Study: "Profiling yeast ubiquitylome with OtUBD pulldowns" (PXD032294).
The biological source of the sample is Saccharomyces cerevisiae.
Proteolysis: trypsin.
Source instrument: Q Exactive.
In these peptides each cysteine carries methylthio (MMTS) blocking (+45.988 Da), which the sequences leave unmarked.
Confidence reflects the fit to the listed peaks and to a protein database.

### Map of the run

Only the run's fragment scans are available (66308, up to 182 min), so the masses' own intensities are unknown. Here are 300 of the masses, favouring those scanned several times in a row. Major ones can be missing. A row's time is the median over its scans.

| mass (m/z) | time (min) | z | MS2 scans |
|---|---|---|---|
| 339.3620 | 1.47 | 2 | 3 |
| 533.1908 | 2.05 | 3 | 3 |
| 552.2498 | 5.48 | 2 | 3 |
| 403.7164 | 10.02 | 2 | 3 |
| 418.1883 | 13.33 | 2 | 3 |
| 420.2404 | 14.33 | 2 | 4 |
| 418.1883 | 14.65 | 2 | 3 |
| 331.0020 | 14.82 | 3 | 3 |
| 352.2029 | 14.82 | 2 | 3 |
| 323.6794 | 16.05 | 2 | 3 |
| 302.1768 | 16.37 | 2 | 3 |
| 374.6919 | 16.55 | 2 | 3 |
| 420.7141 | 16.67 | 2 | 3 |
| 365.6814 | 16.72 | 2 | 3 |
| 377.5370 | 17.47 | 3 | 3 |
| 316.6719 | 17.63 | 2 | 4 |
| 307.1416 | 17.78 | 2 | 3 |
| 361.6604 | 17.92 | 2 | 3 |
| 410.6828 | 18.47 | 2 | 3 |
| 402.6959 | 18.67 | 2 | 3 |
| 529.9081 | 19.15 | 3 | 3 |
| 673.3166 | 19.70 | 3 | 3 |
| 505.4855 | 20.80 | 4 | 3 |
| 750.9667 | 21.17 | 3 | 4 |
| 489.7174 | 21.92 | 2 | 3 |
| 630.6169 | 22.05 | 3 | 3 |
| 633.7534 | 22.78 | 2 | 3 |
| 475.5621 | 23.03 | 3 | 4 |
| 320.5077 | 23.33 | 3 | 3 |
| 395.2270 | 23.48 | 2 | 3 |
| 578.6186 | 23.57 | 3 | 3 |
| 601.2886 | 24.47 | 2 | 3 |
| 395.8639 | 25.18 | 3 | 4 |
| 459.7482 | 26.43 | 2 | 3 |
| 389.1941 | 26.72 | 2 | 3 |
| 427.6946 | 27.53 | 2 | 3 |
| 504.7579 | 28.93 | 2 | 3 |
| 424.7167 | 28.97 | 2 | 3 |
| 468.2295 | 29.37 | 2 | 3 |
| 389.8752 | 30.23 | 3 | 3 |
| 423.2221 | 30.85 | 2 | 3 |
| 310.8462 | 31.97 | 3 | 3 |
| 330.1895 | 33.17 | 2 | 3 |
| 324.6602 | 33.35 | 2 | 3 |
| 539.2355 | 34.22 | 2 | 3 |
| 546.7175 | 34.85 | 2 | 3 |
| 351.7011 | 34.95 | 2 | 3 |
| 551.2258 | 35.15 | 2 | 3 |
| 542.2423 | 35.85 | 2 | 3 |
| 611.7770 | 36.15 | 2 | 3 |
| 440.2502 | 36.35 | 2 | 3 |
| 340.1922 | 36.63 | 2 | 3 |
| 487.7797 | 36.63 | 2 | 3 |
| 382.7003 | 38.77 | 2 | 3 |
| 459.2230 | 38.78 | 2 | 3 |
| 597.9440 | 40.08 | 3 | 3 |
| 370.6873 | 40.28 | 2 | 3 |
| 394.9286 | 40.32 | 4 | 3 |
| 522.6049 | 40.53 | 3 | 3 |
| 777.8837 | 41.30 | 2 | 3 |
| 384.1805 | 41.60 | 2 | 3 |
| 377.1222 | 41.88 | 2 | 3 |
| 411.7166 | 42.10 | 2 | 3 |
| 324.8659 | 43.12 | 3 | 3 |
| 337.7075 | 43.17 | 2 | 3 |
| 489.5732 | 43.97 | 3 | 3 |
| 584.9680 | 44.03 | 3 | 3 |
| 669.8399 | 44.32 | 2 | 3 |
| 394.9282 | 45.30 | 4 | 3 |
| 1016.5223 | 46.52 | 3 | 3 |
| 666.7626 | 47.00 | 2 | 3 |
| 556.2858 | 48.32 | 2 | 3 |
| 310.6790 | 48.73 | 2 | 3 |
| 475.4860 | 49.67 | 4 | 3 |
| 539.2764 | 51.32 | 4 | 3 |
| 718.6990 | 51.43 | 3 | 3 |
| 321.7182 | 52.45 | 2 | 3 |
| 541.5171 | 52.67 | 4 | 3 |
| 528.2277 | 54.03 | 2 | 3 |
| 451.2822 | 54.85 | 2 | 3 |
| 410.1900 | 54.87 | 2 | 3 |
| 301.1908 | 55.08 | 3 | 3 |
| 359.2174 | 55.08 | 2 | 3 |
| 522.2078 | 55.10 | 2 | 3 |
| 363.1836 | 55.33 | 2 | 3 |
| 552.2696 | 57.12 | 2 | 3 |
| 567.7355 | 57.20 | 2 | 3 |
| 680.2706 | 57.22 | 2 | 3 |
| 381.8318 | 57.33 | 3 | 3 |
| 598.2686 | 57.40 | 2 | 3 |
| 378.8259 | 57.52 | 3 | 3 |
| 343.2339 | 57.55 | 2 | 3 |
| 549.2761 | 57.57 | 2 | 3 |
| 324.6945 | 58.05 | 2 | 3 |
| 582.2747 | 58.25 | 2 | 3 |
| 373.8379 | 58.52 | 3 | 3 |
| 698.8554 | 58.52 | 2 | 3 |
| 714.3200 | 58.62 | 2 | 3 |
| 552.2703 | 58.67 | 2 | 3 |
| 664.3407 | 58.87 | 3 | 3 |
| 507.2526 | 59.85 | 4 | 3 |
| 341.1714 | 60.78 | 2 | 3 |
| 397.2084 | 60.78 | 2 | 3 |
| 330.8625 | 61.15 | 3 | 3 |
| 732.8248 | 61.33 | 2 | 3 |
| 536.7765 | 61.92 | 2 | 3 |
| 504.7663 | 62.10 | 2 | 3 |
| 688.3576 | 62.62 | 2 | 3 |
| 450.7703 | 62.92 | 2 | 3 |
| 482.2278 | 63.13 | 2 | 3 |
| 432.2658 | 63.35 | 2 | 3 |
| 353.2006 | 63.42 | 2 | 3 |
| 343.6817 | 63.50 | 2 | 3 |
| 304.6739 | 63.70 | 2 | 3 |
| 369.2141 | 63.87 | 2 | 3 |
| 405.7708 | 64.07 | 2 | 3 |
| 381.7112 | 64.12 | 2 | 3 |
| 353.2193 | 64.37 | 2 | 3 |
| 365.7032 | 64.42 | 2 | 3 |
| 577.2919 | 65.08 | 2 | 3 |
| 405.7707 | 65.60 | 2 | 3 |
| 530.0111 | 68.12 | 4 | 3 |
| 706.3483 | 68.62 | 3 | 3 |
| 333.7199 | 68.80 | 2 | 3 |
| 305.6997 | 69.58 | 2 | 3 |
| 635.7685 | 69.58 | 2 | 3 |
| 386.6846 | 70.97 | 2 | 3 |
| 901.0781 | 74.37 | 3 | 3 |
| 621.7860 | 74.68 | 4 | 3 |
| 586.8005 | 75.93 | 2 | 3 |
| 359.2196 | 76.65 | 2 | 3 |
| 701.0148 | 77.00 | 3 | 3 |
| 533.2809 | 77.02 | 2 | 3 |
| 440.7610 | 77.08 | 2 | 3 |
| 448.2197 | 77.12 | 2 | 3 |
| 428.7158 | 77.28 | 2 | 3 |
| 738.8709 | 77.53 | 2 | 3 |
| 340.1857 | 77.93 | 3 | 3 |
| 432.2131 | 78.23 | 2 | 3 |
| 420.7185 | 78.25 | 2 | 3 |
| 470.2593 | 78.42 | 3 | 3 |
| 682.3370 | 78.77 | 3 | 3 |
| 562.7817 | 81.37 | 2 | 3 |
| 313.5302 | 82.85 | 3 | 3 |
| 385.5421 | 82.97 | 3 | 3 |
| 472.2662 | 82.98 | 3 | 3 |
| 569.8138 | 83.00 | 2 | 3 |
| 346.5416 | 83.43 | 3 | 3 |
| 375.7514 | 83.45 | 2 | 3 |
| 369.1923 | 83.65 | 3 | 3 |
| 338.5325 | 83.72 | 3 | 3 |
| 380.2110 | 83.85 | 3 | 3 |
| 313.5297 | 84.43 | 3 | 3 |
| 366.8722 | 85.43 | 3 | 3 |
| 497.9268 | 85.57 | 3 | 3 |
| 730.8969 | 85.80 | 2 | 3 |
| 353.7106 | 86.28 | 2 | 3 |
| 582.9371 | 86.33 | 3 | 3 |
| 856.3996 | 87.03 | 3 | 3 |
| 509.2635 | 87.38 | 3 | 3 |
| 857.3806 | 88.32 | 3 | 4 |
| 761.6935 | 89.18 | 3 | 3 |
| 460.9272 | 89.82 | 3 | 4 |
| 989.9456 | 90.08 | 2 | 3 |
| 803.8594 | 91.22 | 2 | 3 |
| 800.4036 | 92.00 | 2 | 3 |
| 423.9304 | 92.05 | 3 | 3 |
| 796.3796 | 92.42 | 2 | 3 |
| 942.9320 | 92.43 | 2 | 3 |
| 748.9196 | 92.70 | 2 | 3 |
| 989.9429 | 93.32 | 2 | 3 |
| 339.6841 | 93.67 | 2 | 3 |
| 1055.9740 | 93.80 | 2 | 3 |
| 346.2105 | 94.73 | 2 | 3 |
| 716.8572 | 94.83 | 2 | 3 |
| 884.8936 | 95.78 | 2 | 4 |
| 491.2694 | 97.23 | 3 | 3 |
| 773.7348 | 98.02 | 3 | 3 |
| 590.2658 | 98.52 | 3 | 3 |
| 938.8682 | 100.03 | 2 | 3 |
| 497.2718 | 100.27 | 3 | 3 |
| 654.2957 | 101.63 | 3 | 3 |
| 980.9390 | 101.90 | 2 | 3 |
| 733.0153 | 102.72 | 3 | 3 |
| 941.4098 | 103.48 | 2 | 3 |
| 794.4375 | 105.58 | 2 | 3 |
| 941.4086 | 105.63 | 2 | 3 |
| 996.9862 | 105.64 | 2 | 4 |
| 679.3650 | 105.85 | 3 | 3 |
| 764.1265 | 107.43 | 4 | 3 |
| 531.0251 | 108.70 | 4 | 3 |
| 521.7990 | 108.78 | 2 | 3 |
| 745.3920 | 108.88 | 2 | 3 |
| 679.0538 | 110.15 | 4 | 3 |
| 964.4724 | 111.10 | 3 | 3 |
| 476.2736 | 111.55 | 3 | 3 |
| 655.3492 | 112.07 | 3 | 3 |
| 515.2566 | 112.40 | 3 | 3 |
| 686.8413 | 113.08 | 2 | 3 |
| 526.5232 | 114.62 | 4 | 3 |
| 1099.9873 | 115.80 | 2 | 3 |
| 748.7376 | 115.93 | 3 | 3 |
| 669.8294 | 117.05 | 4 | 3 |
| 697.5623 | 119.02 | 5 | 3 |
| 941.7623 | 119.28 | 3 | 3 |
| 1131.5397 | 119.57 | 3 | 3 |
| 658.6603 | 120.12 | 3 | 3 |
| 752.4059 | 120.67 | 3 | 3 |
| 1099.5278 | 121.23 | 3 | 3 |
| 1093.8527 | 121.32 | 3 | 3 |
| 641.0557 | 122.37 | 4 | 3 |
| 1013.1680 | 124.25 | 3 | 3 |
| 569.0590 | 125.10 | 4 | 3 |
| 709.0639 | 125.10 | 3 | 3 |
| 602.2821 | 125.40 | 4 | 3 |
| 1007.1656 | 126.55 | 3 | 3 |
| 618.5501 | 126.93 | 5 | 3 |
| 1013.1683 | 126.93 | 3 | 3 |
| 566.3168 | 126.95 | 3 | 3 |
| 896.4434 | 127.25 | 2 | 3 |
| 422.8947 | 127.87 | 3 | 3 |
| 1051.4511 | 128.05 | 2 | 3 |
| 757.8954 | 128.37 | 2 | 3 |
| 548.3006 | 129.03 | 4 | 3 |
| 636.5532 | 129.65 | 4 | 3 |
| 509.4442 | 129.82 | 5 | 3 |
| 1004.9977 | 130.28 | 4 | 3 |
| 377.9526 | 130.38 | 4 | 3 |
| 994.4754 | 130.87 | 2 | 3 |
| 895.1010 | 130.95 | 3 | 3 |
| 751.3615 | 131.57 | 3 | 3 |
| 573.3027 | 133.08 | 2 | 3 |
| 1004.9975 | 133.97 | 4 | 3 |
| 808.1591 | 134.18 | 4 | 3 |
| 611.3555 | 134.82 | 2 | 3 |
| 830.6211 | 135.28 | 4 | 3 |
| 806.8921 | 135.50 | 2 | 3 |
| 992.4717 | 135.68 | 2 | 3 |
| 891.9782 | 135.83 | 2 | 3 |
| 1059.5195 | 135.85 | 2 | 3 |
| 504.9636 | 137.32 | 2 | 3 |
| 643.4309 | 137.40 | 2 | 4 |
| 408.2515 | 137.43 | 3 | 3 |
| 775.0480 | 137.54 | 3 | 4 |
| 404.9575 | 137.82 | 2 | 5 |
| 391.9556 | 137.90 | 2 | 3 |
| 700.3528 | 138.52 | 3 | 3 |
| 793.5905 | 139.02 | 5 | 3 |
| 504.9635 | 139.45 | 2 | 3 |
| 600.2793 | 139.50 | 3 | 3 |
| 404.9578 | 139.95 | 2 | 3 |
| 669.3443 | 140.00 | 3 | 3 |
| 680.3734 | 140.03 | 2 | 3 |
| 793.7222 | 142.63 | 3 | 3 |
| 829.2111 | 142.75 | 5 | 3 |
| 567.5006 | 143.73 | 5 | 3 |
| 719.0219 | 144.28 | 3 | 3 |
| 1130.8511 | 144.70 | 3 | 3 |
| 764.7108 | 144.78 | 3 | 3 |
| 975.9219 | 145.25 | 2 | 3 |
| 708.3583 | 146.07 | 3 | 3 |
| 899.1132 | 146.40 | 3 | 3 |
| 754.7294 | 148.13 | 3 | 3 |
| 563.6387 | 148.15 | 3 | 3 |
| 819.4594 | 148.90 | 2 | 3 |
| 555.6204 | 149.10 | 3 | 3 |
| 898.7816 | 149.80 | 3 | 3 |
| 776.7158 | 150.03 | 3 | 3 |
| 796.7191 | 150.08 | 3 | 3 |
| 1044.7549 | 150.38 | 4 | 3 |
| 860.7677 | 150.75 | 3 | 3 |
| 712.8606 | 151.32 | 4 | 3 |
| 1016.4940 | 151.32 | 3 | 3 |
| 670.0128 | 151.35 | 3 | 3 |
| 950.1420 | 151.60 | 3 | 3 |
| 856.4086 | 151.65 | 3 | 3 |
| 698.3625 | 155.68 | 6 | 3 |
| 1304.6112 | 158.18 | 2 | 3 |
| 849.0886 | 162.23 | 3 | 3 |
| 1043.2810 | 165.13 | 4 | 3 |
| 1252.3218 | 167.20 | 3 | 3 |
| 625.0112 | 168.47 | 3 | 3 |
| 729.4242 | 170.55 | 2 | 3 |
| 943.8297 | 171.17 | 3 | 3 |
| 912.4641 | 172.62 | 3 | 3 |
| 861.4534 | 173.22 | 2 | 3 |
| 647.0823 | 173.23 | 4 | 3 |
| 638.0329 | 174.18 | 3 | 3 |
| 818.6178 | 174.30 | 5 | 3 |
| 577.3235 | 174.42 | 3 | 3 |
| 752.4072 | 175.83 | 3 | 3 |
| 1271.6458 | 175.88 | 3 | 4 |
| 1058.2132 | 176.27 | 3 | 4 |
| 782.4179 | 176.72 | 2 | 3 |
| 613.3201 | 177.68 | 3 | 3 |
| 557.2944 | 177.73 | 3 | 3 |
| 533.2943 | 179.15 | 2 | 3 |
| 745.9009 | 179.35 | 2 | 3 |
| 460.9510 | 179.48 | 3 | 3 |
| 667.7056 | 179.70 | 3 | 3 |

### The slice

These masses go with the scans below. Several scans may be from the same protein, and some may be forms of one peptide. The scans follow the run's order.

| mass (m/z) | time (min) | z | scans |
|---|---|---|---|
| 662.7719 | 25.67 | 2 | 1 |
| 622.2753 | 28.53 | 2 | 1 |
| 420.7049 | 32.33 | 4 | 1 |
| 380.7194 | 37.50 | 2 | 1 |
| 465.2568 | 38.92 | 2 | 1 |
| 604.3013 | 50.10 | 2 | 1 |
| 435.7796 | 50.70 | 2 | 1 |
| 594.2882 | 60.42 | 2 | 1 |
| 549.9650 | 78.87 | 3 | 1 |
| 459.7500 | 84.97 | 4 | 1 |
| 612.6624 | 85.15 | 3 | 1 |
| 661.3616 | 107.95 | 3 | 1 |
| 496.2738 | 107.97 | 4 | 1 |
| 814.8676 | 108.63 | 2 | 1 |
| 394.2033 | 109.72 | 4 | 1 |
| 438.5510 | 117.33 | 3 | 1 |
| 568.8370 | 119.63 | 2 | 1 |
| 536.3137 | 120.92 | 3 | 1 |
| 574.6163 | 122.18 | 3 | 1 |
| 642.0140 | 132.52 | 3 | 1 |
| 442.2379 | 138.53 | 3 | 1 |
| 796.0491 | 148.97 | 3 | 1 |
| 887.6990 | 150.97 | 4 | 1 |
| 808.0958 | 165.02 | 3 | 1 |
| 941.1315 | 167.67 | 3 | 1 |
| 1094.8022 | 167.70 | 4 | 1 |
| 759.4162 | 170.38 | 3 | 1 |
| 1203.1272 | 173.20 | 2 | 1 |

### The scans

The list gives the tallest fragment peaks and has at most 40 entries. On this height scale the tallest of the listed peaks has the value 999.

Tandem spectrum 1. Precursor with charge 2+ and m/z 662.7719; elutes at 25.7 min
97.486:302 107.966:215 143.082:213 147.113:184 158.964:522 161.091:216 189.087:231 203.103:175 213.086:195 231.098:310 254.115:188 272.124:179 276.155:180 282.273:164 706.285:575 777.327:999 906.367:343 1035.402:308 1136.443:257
Leading candidate: TSTEEAADEDEK
Est. probability: 0.99
Annotation:
143.082 → int. AA
147.113 → y1
161.091 → a2
189.087 → b2
203.103 → int. TE-CO
213.086 → int. TE-H2O
231.098 → int. TE
272.124 → b3-H2O
276.155 → y2
706.285 → y6
777.327 → y7
906.367 → y8
1035.402 → y9
1136.443 → y10

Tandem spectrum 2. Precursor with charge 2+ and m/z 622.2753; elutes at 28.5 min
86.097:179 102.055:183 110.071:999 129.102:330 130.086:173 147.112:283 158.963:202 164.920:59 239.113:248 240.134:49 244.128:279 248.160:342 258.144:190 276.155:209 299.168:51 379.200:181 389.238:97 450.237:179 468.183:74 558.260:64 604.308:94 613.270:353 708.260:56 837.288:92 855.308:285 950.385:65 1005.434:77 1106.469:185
Leading candidate: HTNDEEEIEK
Est. probability: 0.99
Annotation:
86.097 → imm(L/I)
102.055 → imm(E)
110.071 → imm(H)
129.102 → y1-H2O
130.086 → y1-NH3
147.112 → y1
239.113 → b2
258.144 → y2-H2O
276.155 → y2
389.238 → y3
468.183 → b4
613.270 → p-H2O^2
708.260 → b6-H2O
855.308 → b7
950.385 → b8-H2O
1005.434 → y8

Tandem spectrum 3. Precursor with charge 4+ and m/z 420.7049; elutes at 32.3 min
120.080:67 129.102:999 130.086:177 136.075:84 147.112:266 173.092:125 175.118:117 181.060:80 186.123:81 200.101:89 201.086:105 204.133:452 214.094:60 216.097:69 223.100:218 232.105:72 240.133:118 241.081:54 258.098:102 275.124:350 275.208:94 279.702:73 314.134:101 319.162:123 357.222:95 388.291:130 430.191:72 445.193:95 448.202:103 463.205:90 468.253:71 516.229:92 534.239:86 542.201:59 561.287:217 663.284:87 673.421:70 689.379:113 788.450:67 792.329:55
Leading candidate: HHTSAEEAQKLEDGK
Est. probability: 0.99
Annotation:
129.102 → y1-H2O
130.086 → y1-NH3
147.112 → y1
173.092 → int. AE-CO
186.123 → y2-H2O
200.101 → int. AQ
201.086 → int. AE
204.133 → y2
223.100 → b4-H2O^2
232.105 → b4^2
275.124 → b2
319.162 → y3
430.191 → y4-H2O
445.193 → b4-H2O
448.202 → y4
463.205 → b4
516.229 → b5-H2O
534.239 → b5
561.287 → y5
663.284 → b6
689.379 → y6
792.329 → b7

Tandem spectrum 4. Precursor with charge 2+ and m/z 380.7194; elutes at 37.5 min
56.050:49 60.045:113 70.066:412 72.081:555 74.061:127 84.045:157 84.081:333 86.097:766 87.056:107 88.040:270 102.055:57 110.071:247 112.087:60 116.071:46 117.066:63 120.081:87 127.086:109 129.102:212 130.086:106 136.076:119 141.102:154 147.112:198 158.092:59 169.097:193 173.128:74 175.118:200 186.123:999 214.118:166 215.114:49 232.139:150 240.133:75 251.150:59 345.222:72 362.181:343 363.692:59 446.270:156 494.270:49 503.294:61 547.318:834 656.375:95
Leading candidate: NVTTIGR
Est. probability: 0.99
Annotation:
72.081 → imm(V)
74.061 → imm(T)
86.097 → imm(L/I)
87.056 → a1
112.087 → imm(R-NH3)
158.092 → y1-NH3
175.118 → y1
186.123 → a2
214.118 → b2
215.114 → y2-NH3
232.139 → y2
345.222 → y3
446.270 → y4
547.318 → y5

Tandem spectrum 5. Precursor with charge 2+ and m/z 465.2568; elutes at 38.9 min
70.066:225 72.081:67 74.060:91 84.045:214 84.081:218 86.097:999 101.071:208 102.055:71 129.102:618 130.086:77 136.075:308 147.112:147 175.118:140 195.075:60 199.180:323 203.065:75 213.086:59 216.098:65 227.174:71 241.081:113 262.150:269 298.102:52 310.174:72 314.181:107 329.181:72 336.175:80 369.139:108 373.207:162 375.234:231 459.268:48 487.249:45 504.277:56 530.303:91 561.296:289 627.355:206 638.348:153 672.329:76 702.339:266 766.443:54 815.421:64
Leading candidate: YKTNLYK
Est. probability: 0.90
Annotation:
74.060 → imm(T)
84.081 → imm(K-NH3)
86.097 → imm(L/I)
129.102 → y1-H2O
130.086 → y1-NH3
136.075 → imm(Y)
147.112 → y1
310.174 → y2
329.181 → int. TNL
638.348 → y5
766.443 → y6

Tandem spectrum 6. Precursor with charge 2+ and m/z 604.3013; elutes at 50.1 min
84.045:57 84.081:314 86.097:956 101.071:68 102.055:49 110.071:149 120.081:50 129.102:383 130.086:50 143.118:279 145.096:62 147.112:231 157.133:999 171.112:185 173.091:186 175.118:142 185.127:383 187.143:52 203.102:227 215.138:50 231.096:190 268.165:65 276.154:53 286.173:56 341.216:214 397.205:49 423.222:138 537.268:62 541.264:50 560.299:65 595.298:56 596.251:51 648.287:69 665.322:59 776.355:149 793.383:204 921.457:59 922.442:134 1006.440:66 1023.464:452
Leading candidate: AITEQQNFEK
Est. probability: 0.99
Annotation:
84.045 → imm(E-H2O)
84.081 → imm(K-NH3)
86.097 → imm(L/I)
101.071 → imm(Q)
102.055 → imm(E)
120.081 → imm(F)
129.102 → y1-H2O
130.086 → y1-NH3
147.112 → y1
157.133 → a2
185.127 → b2
187.143 → int. IT-CO
203.102 → int. TE-CO
215.138 → int. IT
231.096 → int. TE
268.165 → b3-H2O
276.154 → y2
286.173 → b3
397.205 → b4-H2O
423.222 → y3
537.268 → y4
595.298 → p-H2O^2
648.287 → y5-NH3
665.322 → y5
776.355 → y6-NH3
793.383 → y6
1006.440 → y8-NH3
1023.464 → y8

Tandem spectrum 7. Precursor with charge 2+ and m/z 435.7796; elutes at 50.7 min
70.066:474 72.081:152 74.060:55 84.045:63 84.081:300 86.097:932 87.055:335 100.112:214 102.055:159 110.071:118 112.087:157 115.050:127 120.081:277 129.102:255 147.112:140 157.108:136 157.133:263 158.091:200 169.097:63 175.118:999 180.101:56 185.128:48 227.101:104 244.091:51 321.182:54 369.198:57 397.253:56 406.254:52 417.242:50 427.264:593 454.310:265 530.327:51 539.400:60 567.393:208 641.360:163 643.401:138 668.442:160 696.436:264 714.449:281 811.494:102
Leading candidate: RAIILER
Est. probability: 0.99
Annotation:
84.045 → imm(E-H2O)
86.097 → imm(L/I)
102.055 → imm(E)
112.087 → imm(R-NH3)
157.108 → y1-H2O
157.133 → int. AI-CO
158.091 → y1-NH3
175.118 → y1
185.128 → int. AI
417.242 → y3
427.264 → p-NH3^2
454.310 → b4
530.327 → y4
539.400 → a5
567.393 → b5
668.442 → a6
696.436 → b6
714.449 → y6

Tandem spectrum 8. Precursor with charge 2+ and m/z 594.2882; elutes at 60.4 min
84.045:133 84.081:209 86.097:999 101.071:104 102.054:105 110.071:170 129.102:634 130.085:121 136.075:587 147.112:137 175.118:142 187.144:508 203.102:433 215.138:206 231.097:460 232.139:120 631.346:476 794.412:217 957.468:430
Leading candidate: TEYYSQLQR
Est. probability: 0.99
Annotation:
84.045 → imm(E-H2O)
86.097 → imm(L/I)
101.071 → imm(Q)
102.054 → imm(E)
136.075 → imm(Y)
175.118 → y1
203.102 → a2
231.097 → b2
631.346 → y5
794.412 → y6
957.468 → y7

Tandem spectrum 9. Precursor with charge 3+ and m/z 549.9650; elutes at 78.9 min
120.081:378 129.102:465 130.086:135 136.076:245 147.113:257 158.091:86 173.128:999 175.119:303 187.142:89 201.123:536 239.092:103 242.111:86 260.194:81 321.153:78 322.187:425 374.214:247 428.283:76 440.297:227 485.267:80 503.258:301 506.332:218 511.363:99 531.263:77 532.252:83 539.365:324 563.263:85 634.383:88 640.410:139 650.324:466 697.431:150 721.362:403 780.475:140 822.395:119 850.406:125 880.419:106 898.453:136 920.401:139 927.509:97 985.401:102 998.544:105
Leading candidate: RIVAVTGTEAFEAQR
Est. probability: 0.99
Annotation:
120.081 → imm(F)
158.091 → y1-NH3
173.128 → int. VT-CO
175.119 → y1
201.123 → int. VT
374.214 → y3
440.297 → b4
503.258 → y4
539.365 → b5
640.410 → b6
650.324 → y5
697.431 → b7
721.362 → y6
780.475 → b8-H2O
850.406 → y7
927.509 → b9
998.544 → b10

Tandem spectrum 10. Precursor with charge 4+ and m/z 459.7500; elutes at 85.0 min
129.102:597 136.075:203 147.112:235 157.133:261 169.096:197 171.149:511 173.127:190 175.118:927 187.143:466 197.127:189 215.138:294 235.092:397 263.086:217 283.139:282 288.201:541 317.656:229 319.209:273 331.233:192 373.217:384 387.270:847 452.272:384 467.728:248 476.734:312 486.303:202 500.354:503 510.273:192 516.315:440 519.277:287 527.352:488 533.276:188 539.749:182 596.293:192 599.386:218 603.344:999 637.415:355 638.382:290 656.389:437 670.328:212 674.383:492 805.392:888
Leading candidate: EKQFHPANLPASEVLR
Est. probability: 0.99
Annotation:
175.118 → y1
283.139 → int. PAN
288.201 → y2
387.270 → y3
467.728 → b8-H2O^2
476.734 → b8^2
516.315 → y4
533.276 → b4
603.344 → y5
670.328 → b5
674.383 → y6

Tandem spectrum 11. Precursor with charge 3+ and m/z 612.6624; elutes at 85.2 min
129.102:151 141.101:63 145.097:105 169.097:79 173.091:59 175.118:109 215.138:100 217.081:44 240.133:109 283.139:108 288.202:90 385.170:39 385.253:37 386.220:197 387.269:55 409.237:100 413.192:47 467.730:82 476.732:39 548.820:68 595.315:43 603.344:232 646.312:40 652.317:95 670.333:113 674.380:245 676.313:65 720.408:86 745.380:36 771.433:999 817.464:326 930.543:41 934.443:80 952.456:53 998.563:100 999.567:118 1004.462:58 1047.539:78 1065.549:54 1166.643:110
The same neutral mass as scan 10, at another charge and at about the same time. Shared peaks include scan 10's b5, b8^2, y1, y2, y3, y5 and y6.
Leading candidate: EKQFHPANLPASEVLR
Est. probability: 0.99
Annotation:
141.101 → int. PA-CO
169.097 → int. PA
175.118 → y1
217.081 → int. SE
240.133 → b2-H2O
283.139 → int. PAN
288.202 → y2
385.170 → int. PASE
386.220 → y7^2
387.269 → y3
413.192 → int. QFH
467.730 → b8-H2O^2
476.732 → b8^2
603.344 → y5
652.317 → b5-H2O
670.333 → b5
674.380 → y6
771.433 → y7
934.443 → b8-H2O
952.456 → b8
998.563 → y9
999.567 → y9+i
1047.539 → b9-H2O
1065.549 → b9
1166.643 → y11

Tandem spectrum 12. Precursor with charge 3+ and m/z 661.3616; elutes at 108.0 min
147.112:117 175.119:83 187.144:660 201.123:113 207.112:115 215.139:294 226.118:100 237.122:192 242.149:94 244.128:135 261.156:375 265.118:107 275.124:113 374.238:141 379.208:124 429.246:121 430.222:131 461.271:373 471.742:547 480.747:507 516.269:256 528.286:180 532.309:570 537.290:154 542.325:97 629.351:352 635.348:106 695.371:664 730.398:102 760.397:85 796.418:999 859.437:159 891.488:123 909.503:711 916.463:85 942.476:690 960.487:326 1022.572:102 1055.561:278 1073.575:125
Leading candidate: IQHHITETILTYASLNK
Est. probability: 0.99
Annotation:
147.112 → y1
187.144 → int. IT-CO
201.123 → int. SL
215.139 → int. IT
237.122 → int. TY-CO
242.149 → b2
244.128 → y2-NH3
261.156 → y2
265.118 → int. TY
275.124 → int. HH
374.238 → y3
379.208 → b3
430.222 → b7^2
461.271 → y4
471.742 → b8-H2O^2
480.747 → b8^2
516.269 → b4
528.286 → b9-H2O^2
532.309 → y5
537.290 → b9^2
629.351 → b5
635.348 → b11-H2O^2
695.371 → y6
730.398 → b6
796.418 → y7
859.437 → b7
891.488 → y8-H2O
909.503 → y8
942.476 → b8-H2O
960.487 → b8
1055.561 → b9-H2O
1073.575 → b9

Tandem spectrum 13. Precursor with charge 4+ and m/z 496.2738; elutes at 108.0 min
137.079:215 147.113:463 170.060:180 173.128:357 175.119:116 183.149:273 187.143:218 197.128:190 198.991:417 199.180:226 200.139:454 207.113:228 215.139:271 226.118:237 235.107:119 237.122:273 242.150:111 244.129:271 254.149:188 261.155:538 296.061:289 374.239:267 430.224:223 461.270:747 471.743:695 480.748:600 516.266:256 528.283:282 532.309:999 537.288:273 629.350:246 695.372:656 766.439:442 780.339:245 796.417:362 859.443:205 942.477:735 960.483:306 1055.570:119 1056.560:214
Same neutral mass as scan 12, in a different charge state and at about the same time. Shared peaks include scan 12's b9^2, y1, y2, y3, y4, y5, y6 and y7.
Leading candidate: IQHHITETILTYASLNK
Est. probability: 0.99
Annotation:
147.113 → y1
187.143 → int. IT-CO
197.128 → int. IT-H2O
207.113 → int. YA-CO
215.139 → int. IT
235.107 → int. YA
242.150 → b2
244.129 → y2-NH3
261.155 → y2
374.239 → y3
430.224 → b7^2
461.270 → y4
471.743 → b8-H2O^2
480.748 → b8^2
516.266 → b4
528.283 → b9-H2O^2
532.309 → y5
537.288 → b9^2
629.350 → b5
695.372 → y6
796.417 → y7
859.443 → b7
942.477 → b8-H2O
960.483 → b8
1055.570 → b9-H2O

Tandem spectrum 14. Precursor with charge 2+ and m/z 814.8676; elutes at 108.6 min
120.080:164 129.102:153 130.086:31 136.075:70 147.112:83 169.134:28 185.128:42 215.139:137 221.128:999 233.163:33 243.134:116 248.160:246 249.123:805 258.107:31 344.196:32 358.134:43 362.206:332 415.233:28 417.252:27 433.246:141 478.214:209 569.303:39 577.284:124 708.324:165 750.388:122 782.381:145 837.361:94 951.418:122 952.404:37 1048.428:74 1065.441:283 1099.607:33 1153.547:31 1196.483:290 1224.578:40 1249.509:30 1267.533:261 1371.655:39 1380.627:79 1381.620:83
Leading candidate: TFLAMNNEMVDDTK
Est. probability: 0.99
Annotation:
120.080 → imm(F)
129.102 → y1-H2O
130.086 → y1-NH3
147.112 → y1
185.128 → int. LA
221.128 → a2
248.160 → y2
249.123 → b2
344.196 → b3-H2O
358.134 → int. NNE
362.206 → b3
415.233 → b4-H2O
433.246 → b4
478.214 → y4
577.284 → y5
708.324 → y6
837.361 → y7
951.418 → y8
1048.428 → y9-NH3
1065.441 → y9
1196.483 → y10
1249.509 → b11-NH3
1267.533 → y11
1380.627 → y12
1381.620 → y12+i

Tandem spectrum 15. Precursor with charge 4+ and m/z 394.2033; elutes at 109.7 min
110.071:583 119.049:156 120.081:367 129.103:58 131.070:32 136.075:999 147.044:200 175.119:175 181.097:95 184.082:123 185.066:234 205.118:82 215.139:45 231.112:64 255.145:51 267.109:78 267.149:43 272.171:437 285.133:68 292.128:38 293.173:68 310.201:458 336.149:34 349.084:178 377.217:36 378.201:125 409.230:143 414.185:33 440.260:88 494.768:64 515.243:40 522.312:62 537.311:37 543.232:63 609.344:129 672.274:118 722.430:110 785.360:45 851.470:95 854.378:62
Leading candidate: YQFFHELSLHPR
Est. probability: 0.99
Annotation:
110.071 → imm(H)
120.081 → imm(F)
136.075 → imm(Y)
175.119 → y1
205.118 → y3^2
255.145 → y2-NH3
267.109 → int. HE
272.171 → y2
285.133 → int. FH
292.128 → b2
409.230 → y3
494.768 → y8^2
522.312 → y4
609.344 → y5
722.430 → y6
851.470 → y7

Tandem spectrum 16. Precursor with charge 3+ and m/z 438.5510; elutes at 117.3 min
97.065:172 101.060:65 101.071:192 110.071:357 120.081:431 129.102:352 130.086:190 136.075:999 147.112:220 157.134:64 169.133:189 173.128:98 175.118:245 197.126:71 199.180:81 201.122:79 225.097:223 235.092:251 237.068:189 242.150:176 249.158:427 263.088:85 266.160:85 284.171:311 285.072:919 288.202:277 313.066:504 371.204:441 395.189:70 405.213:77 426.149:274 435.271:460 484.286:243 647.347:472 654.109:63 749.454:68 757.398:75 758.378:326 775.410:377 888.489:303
Leading candidate: ICYLQYLSHK
Est. probability: 0.99
Annotation:
101.071 → imm(Q)
110.071 → imm(H)
129.102 → y1-H2O
130.086 → y1-NH3
136.075 → imm(Y)
147.112 → y1
173.128 → int. LS-CO
201.122 → int. LS
225.097 → int. SH
235.092 → a2
242.150 → int. LQ
263.088 → b2
266.160 → y2-H2O
284.171 → y2
285.072 → int. CY-CO
313.066 → int. CY
371.204 → y3
405.213 → int. YLQ
426.149 → b3
484.286 → y4
647.347 → y5
757.398 → y6-H2O
758.378 → y6-NH3
775.410 → y6
888.489 → y7

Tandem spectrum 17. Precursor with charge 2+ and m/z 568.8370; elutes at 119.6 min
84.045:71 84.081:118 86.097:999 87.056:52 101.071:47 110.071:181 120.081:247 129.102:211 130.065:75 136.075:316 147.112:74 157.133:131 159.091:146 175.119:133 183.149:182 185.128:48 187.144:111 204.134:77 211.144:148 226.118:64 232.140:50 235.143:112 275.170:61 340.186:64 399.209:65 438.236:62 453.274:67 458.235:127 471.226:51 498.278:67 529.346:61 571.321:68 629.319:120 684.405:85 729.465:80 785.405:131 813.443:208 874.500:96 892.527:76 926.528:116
Leading candidate: LPIELIPEGR
Est. probability: 0.99
Annotation:
84.045 → imm(E-H2O)
86.097 → imm(L/I)
175.119 → y1
183.149 → a2
211.144 → b2
232.140 → y2
340.186 → int. PIE
453.274 → b4
458.235 → y4
571.321 → y5
684.405 → y6
813.443 → y7
926.528 → y8

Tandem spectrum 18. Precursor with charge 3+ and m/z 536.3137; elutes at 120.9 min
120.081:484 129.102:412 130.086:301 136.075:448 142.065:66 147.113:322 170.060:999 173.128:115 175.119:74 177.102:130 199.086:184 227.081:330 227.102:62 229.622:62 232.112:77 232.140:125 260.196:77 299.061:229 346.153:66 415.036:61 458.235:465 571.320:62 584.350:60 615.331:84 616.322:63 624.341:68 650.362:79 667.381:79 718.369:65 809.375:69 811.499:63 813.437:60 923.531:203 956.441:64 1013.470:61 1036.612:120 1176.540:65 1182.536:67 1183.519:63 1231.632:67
Relative to scan 17, the neutral mass is about 470.26 Da heavier. The peaks in common include that scan's y1, y2, y4, y5 and y7. Moved by the same mass: scan 17's b4 to 923.531 (b8 here).
Leading candidate: TVNRLPIELIPEGR
Est. probability: 0.99
Annotation:
173.128 → a2
175.119 → y1
229.622 → y4^2
232.140 → y2
458.235 → y4
571.320 → y5
584.350 → b5
667.381 → y6-NH3
813.437 → y7
923.531 → b8
1036.612 → b9

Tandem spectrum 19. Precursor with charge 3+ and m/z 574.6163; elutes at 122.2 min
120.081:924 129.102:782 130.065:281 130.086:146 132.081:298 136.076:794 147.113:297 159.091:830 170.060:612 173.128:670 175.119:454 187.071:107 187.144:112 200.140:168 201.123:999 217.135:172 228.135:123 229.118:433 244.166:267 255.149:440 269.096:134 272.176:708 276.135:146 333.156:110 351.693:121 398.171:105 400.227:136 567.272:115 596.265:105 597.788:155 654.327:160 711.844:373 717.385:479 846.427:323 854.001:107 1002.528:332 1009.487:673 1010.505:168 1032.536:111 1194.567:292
Leading candidate: WIDIGQYENWNKR
Est. probability: 0.99
Annotation:
136.076 → imm(Y)
159.091 → imm(W)
175.119 → y1
272.176 → a2
400.227 → y3-NH3
597.788 → y9^2
654.327 → y10^2
711.844 → y11^2
717.385 → y5
846.427 → y6
1009.487 → y7
1194.567 → y9

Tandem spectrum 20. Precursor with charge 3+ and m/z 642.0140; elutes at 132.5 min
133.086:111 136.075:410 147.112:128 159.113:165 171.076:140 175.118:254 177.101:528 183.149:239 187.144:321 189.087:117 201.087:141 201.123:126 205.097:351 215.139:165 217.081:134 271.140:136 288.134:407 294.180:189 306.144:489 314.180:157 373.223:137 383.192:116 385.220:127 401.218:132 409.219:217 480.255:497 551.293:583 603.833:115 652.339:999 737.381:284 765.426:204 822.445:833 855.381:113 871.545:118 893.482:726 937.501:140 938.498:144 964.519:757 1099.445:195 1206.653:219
Leading candidate: GFTLAEVK[+114.0429]AAGLTAAYAR
Est. probability: 0.90
Annotation:
136.075 → imm(Y)
175.118 → y1
177.101 → a2
187.144 → int. TL-CO
201.087 → int. AE
205.097 → b2
215.139 → int. TL
288.134 → b3-H2O
306.144 → b3
314.180 → int. K[+114.0429]A
385.220 → int. K[+114.0429]AA
401.218 → b4-H2O
409.219 → y3
480.255 → y4
551.293 → y5
603.833 → y11^2
652.339 → y6
765.426 → y7
822.445 → y8
893.482 → y9
964.519 → y10
1206.653 → y11

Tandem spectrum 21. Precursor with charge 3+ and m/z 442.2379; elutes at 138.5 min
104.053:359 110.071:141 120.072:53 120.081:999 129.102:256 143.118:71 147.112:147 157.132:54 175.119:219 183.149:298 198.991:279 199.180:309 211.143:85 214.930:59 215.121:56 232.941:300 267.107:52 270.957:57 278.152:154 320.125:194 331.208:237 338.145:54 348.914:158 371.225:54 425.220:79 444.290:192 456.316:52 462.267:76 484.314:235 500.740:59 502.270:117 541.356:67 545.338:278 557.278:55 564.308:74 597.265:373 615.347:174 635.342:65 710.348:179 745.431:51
Leading candidate: KLEIMLGDFMK
Est. probability: 0.99
Annotation:
104.053 → imm(M)
120.081 → imm(F)
129.102 → y1-H2O
147.112 → y1
278.152 → y2
320.125 → int. GDF
371.225 → b3
425.220 → y3
456.316 → a4
484.314 → b4
597.265 → y5
615.347 → b5
710.348 → y6

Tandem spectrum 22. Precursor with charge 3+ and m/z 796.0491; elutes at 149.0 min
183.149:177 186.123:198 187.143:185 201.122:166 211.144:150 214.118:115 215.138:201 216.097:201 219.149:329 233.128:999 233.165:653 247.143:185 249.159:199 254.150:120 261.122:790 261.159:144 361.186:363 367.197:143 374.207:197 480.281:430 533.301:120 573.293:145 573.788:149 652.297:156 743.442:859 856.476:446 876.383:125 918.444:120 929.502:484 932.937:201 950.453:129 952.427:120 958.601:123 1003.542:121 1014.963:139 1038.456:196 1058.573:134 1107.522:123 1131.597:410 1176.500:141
Leading candidate: no confident match

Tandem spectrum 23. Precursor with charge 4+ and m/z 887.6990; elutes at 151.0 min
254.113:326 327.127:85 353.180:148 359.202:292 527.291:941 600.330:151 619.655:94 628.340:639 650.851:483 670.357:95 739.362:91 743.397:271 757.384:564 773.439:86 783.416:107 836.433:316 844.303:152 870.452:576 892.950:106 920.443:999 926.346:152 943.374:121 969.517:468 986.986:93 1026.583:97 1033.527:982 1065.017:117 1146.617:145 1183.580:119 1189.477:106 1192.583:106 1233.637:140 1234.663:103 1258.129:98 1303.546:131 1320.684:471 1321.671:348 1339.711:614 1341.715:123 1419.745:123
Leading candidate: HATRPPLPTLDTPSWNAN[+0.9840]SAVSSIIYETPAPSR
Est. probability: 0.35
Other contenders: HATRPPLPTLDTPSWN[+0.9840]ANSAVSSIIYETPAPSR (0.05); anything else (0.60)
Too few site-determining ions to place the modification firmly.
Annotation (first sequence):
353.180 → int. PAPS
359.202 → y3
527.291 → y5
600.330 → b11^2
628.340 → y6
650.851 → b12^2
739.362 → y7-H2O
757.384 → y7
773.439 → b7
892.950 → b16^2
920.443 → y8
1033.527 → y9
1065.017 → b20^2
1146.617 → y10
1192.583 → b23-H2O^2
1233.637 → y11
1258.129 → b24^2
1320.684 → y12
1419.745 → y13

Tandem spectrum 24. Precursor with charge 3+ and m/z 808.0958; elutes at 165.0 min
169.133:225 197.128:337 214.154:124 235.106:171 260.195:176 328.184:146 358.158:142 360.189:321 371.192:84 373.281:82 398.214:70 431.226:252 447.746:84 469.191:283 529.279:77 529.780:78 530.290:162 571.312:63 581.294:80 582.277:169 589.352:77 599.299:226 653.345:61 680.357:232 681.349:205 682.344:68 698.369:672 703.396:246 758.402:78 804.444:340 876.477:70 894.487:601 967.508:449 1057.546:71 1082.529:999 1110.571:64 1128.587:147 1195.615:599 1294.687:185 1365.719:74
Leading candidate: QIEDLVPVYAVLDYTNSEIIK
Est. probability: 0.99
Annotation:
169.133 → int. VP-CO
197.128 → int. VP
214.154 → a2
235.106 → int. YA
260.195 → y2
328.184 → int. DLV
358.158 → int. IED
360.189 → int. PVY
371.192 → b3
373.281 → y3
431.226 → int. PVYA
469.191 → b4-NH3
581.294 → b5-H2O
582.277 → b5-NH3
589.352 → y5
599.299 → b5
680.357 → b6-H2O
681.349 → b6-NH3
698.369 → b6
703.396 → y6
804.444 → y7
876.477 → b8-H2O
894.487 → b8
967.508 → y8
1057.546 → b9
1082.529 → y9
1110.571 → b10-H2O
1128.587 → b10
1195.615 → y10
1294.687 → y11
1365.719 → y12

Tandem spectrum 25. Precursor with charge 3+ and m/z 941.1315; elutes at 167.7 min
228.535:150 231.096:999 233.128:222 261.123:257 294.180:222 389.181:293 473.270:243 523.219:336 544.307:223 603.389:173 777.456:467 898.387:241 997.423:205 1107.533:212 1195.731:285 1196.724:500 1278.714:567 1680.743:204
Leading candidate: TELPYFDICISNTPYQISSPLVFK
Est. probability: 0.60
Other contenders: anything else (0.40)
Annotation:
231.096 → b2
233.128 → int. PY-CO
261.123 → int. PY
294.180 → y2
389.181 → int. PYQ
523.219 → int. PYFD
603.389 → y5
777.456 → y7
1278.714 → y11

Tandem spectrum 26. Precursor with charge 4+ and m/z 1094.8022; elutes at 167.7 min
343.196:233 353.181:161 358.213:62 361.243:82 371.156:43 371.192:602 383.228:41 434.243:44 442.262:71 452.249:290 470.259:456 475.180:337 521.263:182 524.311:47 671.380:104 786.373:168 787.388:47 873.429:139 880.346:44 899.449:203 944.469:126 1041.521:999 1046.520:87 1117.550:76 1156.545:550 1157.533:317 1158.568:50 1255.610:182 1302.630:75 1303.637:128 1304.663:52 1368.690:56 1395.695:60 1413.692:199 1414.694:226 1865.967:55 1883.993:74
Leading candidate: SSPVVPFDDPTLLFANAGMNQYKPIFLGTVDPASDFYTLK
Est. probability: 0.90
Annotation:
343.196 → a4
353.181 → b4-H2O
358.213 → int. PIF
361.243 → y3
371.156 → int. DPAS
371.192 → b4
383.228 → int. SPVV
442.262 → a5
452.249 → b5-H2O
470.259 → b5
475.180 → int. PFDD
521.263 → y9^2
524.311 → y4
671.380 → y5
873.429 → y7
944.469 → y8
1041.521 → y9
1156.545 → y10
1255.610 → b12
1368.690 → b13
1395.695 → y25^2
1413.692 → y13
1414.694 → y13+i
1865.967 → y17-H2O
1883.993 → y17

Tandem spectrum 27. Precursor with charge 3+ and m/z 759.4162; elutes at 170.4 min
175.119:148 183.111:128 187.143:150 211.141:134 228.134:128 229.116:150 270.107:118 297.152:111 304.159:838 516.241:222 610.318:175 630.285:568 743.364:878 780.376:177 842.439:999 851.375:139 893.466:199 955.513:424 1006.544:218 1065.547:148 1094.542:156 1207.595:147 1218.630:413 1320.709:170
Leading candidate: IDDSVLHLISNLLVLNPDER at M+1
Est. probability: 0.99
Annotation:
175.119 → y1
228.134 → int. NL
229.116 → b2
304.159 → y2
516.241 → y4
630.285 → y5
743.364 → y6
780.376 → b7
842.439 → y7
893.466 → b8
955.513 → y8
1006.544 → b9
1320.709 → b12

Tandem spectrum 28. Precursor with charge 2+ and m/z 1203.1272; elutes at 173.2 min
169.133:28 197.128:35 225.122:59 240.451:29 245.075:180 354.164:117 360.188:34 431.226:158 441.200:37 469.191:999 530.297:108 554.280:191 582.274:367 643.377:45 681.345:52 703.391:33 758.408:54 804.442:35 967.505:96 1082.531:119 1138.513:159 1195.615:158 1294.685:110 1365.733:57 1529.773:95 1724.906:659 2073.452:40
Compared with scan 24, this peptide measures about 17.03 Da lighter. Shared peaks include that scan's y6, y7, y8, y9, y10 and y11. Shifted by that mass: scan 24's b3 to 354.164, b5 to 582.274, b6 to 681.345.
Leading candidate: [-17.0265]-QIEDLVPVYAVLDYTNSEIIK
Est. probability: 0.99
Annotation:
197.128 → a2
225.122 → b2
245.075 → int. ED
354.164 → b3
360.188 → int. PVY
431.226 → int. PVYA
469.191 → b4
530.297 → int. PVYAV
554.280 → a5
582.274 → b5
643.377 → int. PVYAVL
681.345 → b6
703.391 → y6
804.442 → y7
967.505 → y8
1082.531 → y9
1195.615 → y10
1294.685 → y11
1724.906 → y15

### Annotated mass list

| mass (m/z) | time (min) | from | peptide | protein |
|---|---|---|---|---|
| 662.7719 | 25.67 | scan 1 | TSTEEAADEDEK | ILV6 |
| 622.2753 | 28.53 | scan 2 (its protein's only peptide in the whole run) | HTNDEEEIEK | ESF1 (rests on one peptide) |
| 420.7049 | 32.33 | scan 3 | HHTSAEEAQKLEDGK | PRP43 |
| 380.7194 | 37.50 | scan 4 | NVTTIGR | DUN1 |
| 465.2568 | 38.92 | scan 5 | YKTNLYK | PUP3 |
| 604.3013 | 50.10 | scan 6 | AITEQQNFEK | NPL6 |
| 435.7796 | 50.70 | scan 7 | RAIILER | RPL7A (or a close relative) |
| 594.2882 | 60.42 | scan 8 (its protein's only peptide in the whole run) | TEYYSQLQR | IRC20 (rests on one peptide) |
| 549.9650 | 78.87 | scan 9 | RIVAVTGTEAFEAQR | ALA1 |
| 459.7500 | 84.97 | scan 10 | EKQFHPANLPASEVLR | ILV6 |
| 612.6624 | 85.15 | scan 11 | EKQFHPANLPASEVLR | ILV6 |
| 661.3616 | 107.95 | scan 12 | IQHHITETILTYASLNK | PHO91 |
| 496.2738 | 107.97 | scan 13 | IQHHITETILTYASLNK | PHO91 |
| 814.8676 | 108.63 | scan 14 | TFLAMNNEMVDDTK | DIM1 |
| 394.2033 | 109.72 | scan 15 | YQFFHELSLHPR | RSC6 |
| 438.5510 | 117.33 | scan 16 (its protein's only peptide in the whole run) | ICYLQYLSHK | SPO14 (rests on one peptide) |
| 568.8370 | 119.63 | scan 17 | LPIELIPEGR | TRS130 |
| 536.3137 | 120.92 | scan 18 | TVNRLPIELIPEGR | TRS130 |
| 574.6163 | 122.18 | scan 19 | WIDIGQYENWNKR | DNF3 |
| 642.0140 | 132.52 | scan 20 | GFTLAEVK[+114.0429]AAGLTAAYAR | RPL13B (or a close relative) |
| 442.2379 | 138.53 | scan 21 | KLEIMLGDFMK | DIM1 |
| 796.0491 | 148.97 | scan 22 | no label | - |
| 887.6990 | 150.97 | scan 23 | HATRPPLPTLDTPSWNAN[+0.9840]SAVSSIIYETPAPSR (only a guess) | ILV6, if the peptide is right |
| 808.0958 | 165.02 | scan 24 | QIEDLVPVYAVLDYTNSEIIK | ILV6 |
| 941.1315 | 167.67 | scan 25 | TELPYFDICISNTPYQISSPLVFK (uncertain) | DIM1, if the peptide is right |
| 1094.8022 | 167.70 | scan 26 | SSPVVPFDDPTLLFANAGMNQYKPIFLGTVDPASDFYTLK | ALA1 |
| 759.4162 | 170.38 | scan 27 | IDDSVLHLISNLLVLNPDER at M+1 | DUN1 |
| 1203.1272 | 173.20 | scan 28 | [-17.0265]-QIEDLVPVYAVLDYTNSEIIK | ILV6 |

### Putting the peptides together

- Scans 1, 10, 11, 24 and 28: 3 peptides of Acetolactate synthase small subunit, mitochondrial (ILV6, P25605). These scans cover residues 138-158, 201-216 and 285-296 of its 309 residues. Scan 23 may belong here too.
- Scans 4 and 27: 2 peptides of DNA damage response protein kinase DUN1 (DUN1, P39009). These scans cover residues 54-60 and 449-468 of its 513 residues.
- Scans 9 and 26: 2 peptides of Alanine--tRNA ligase, mitochondrial (ALA1, P40825). These scans cover residues 57-96 and 772-786 of its 983 residues.
- Scans 14 and 21: 2 peptides of Dimethyladenosine transferase (DIM1, P41819). These scans cover residues 106-116 and 257-270 of its 318 residues. Scan 25 may belong here too.
- Scans 17 and 18: 2 peptides of Trafficking protein particle complex II-specific subunit 130 (TRS130, Q03660). These scans cover residues 48-61 of its 1102 residues.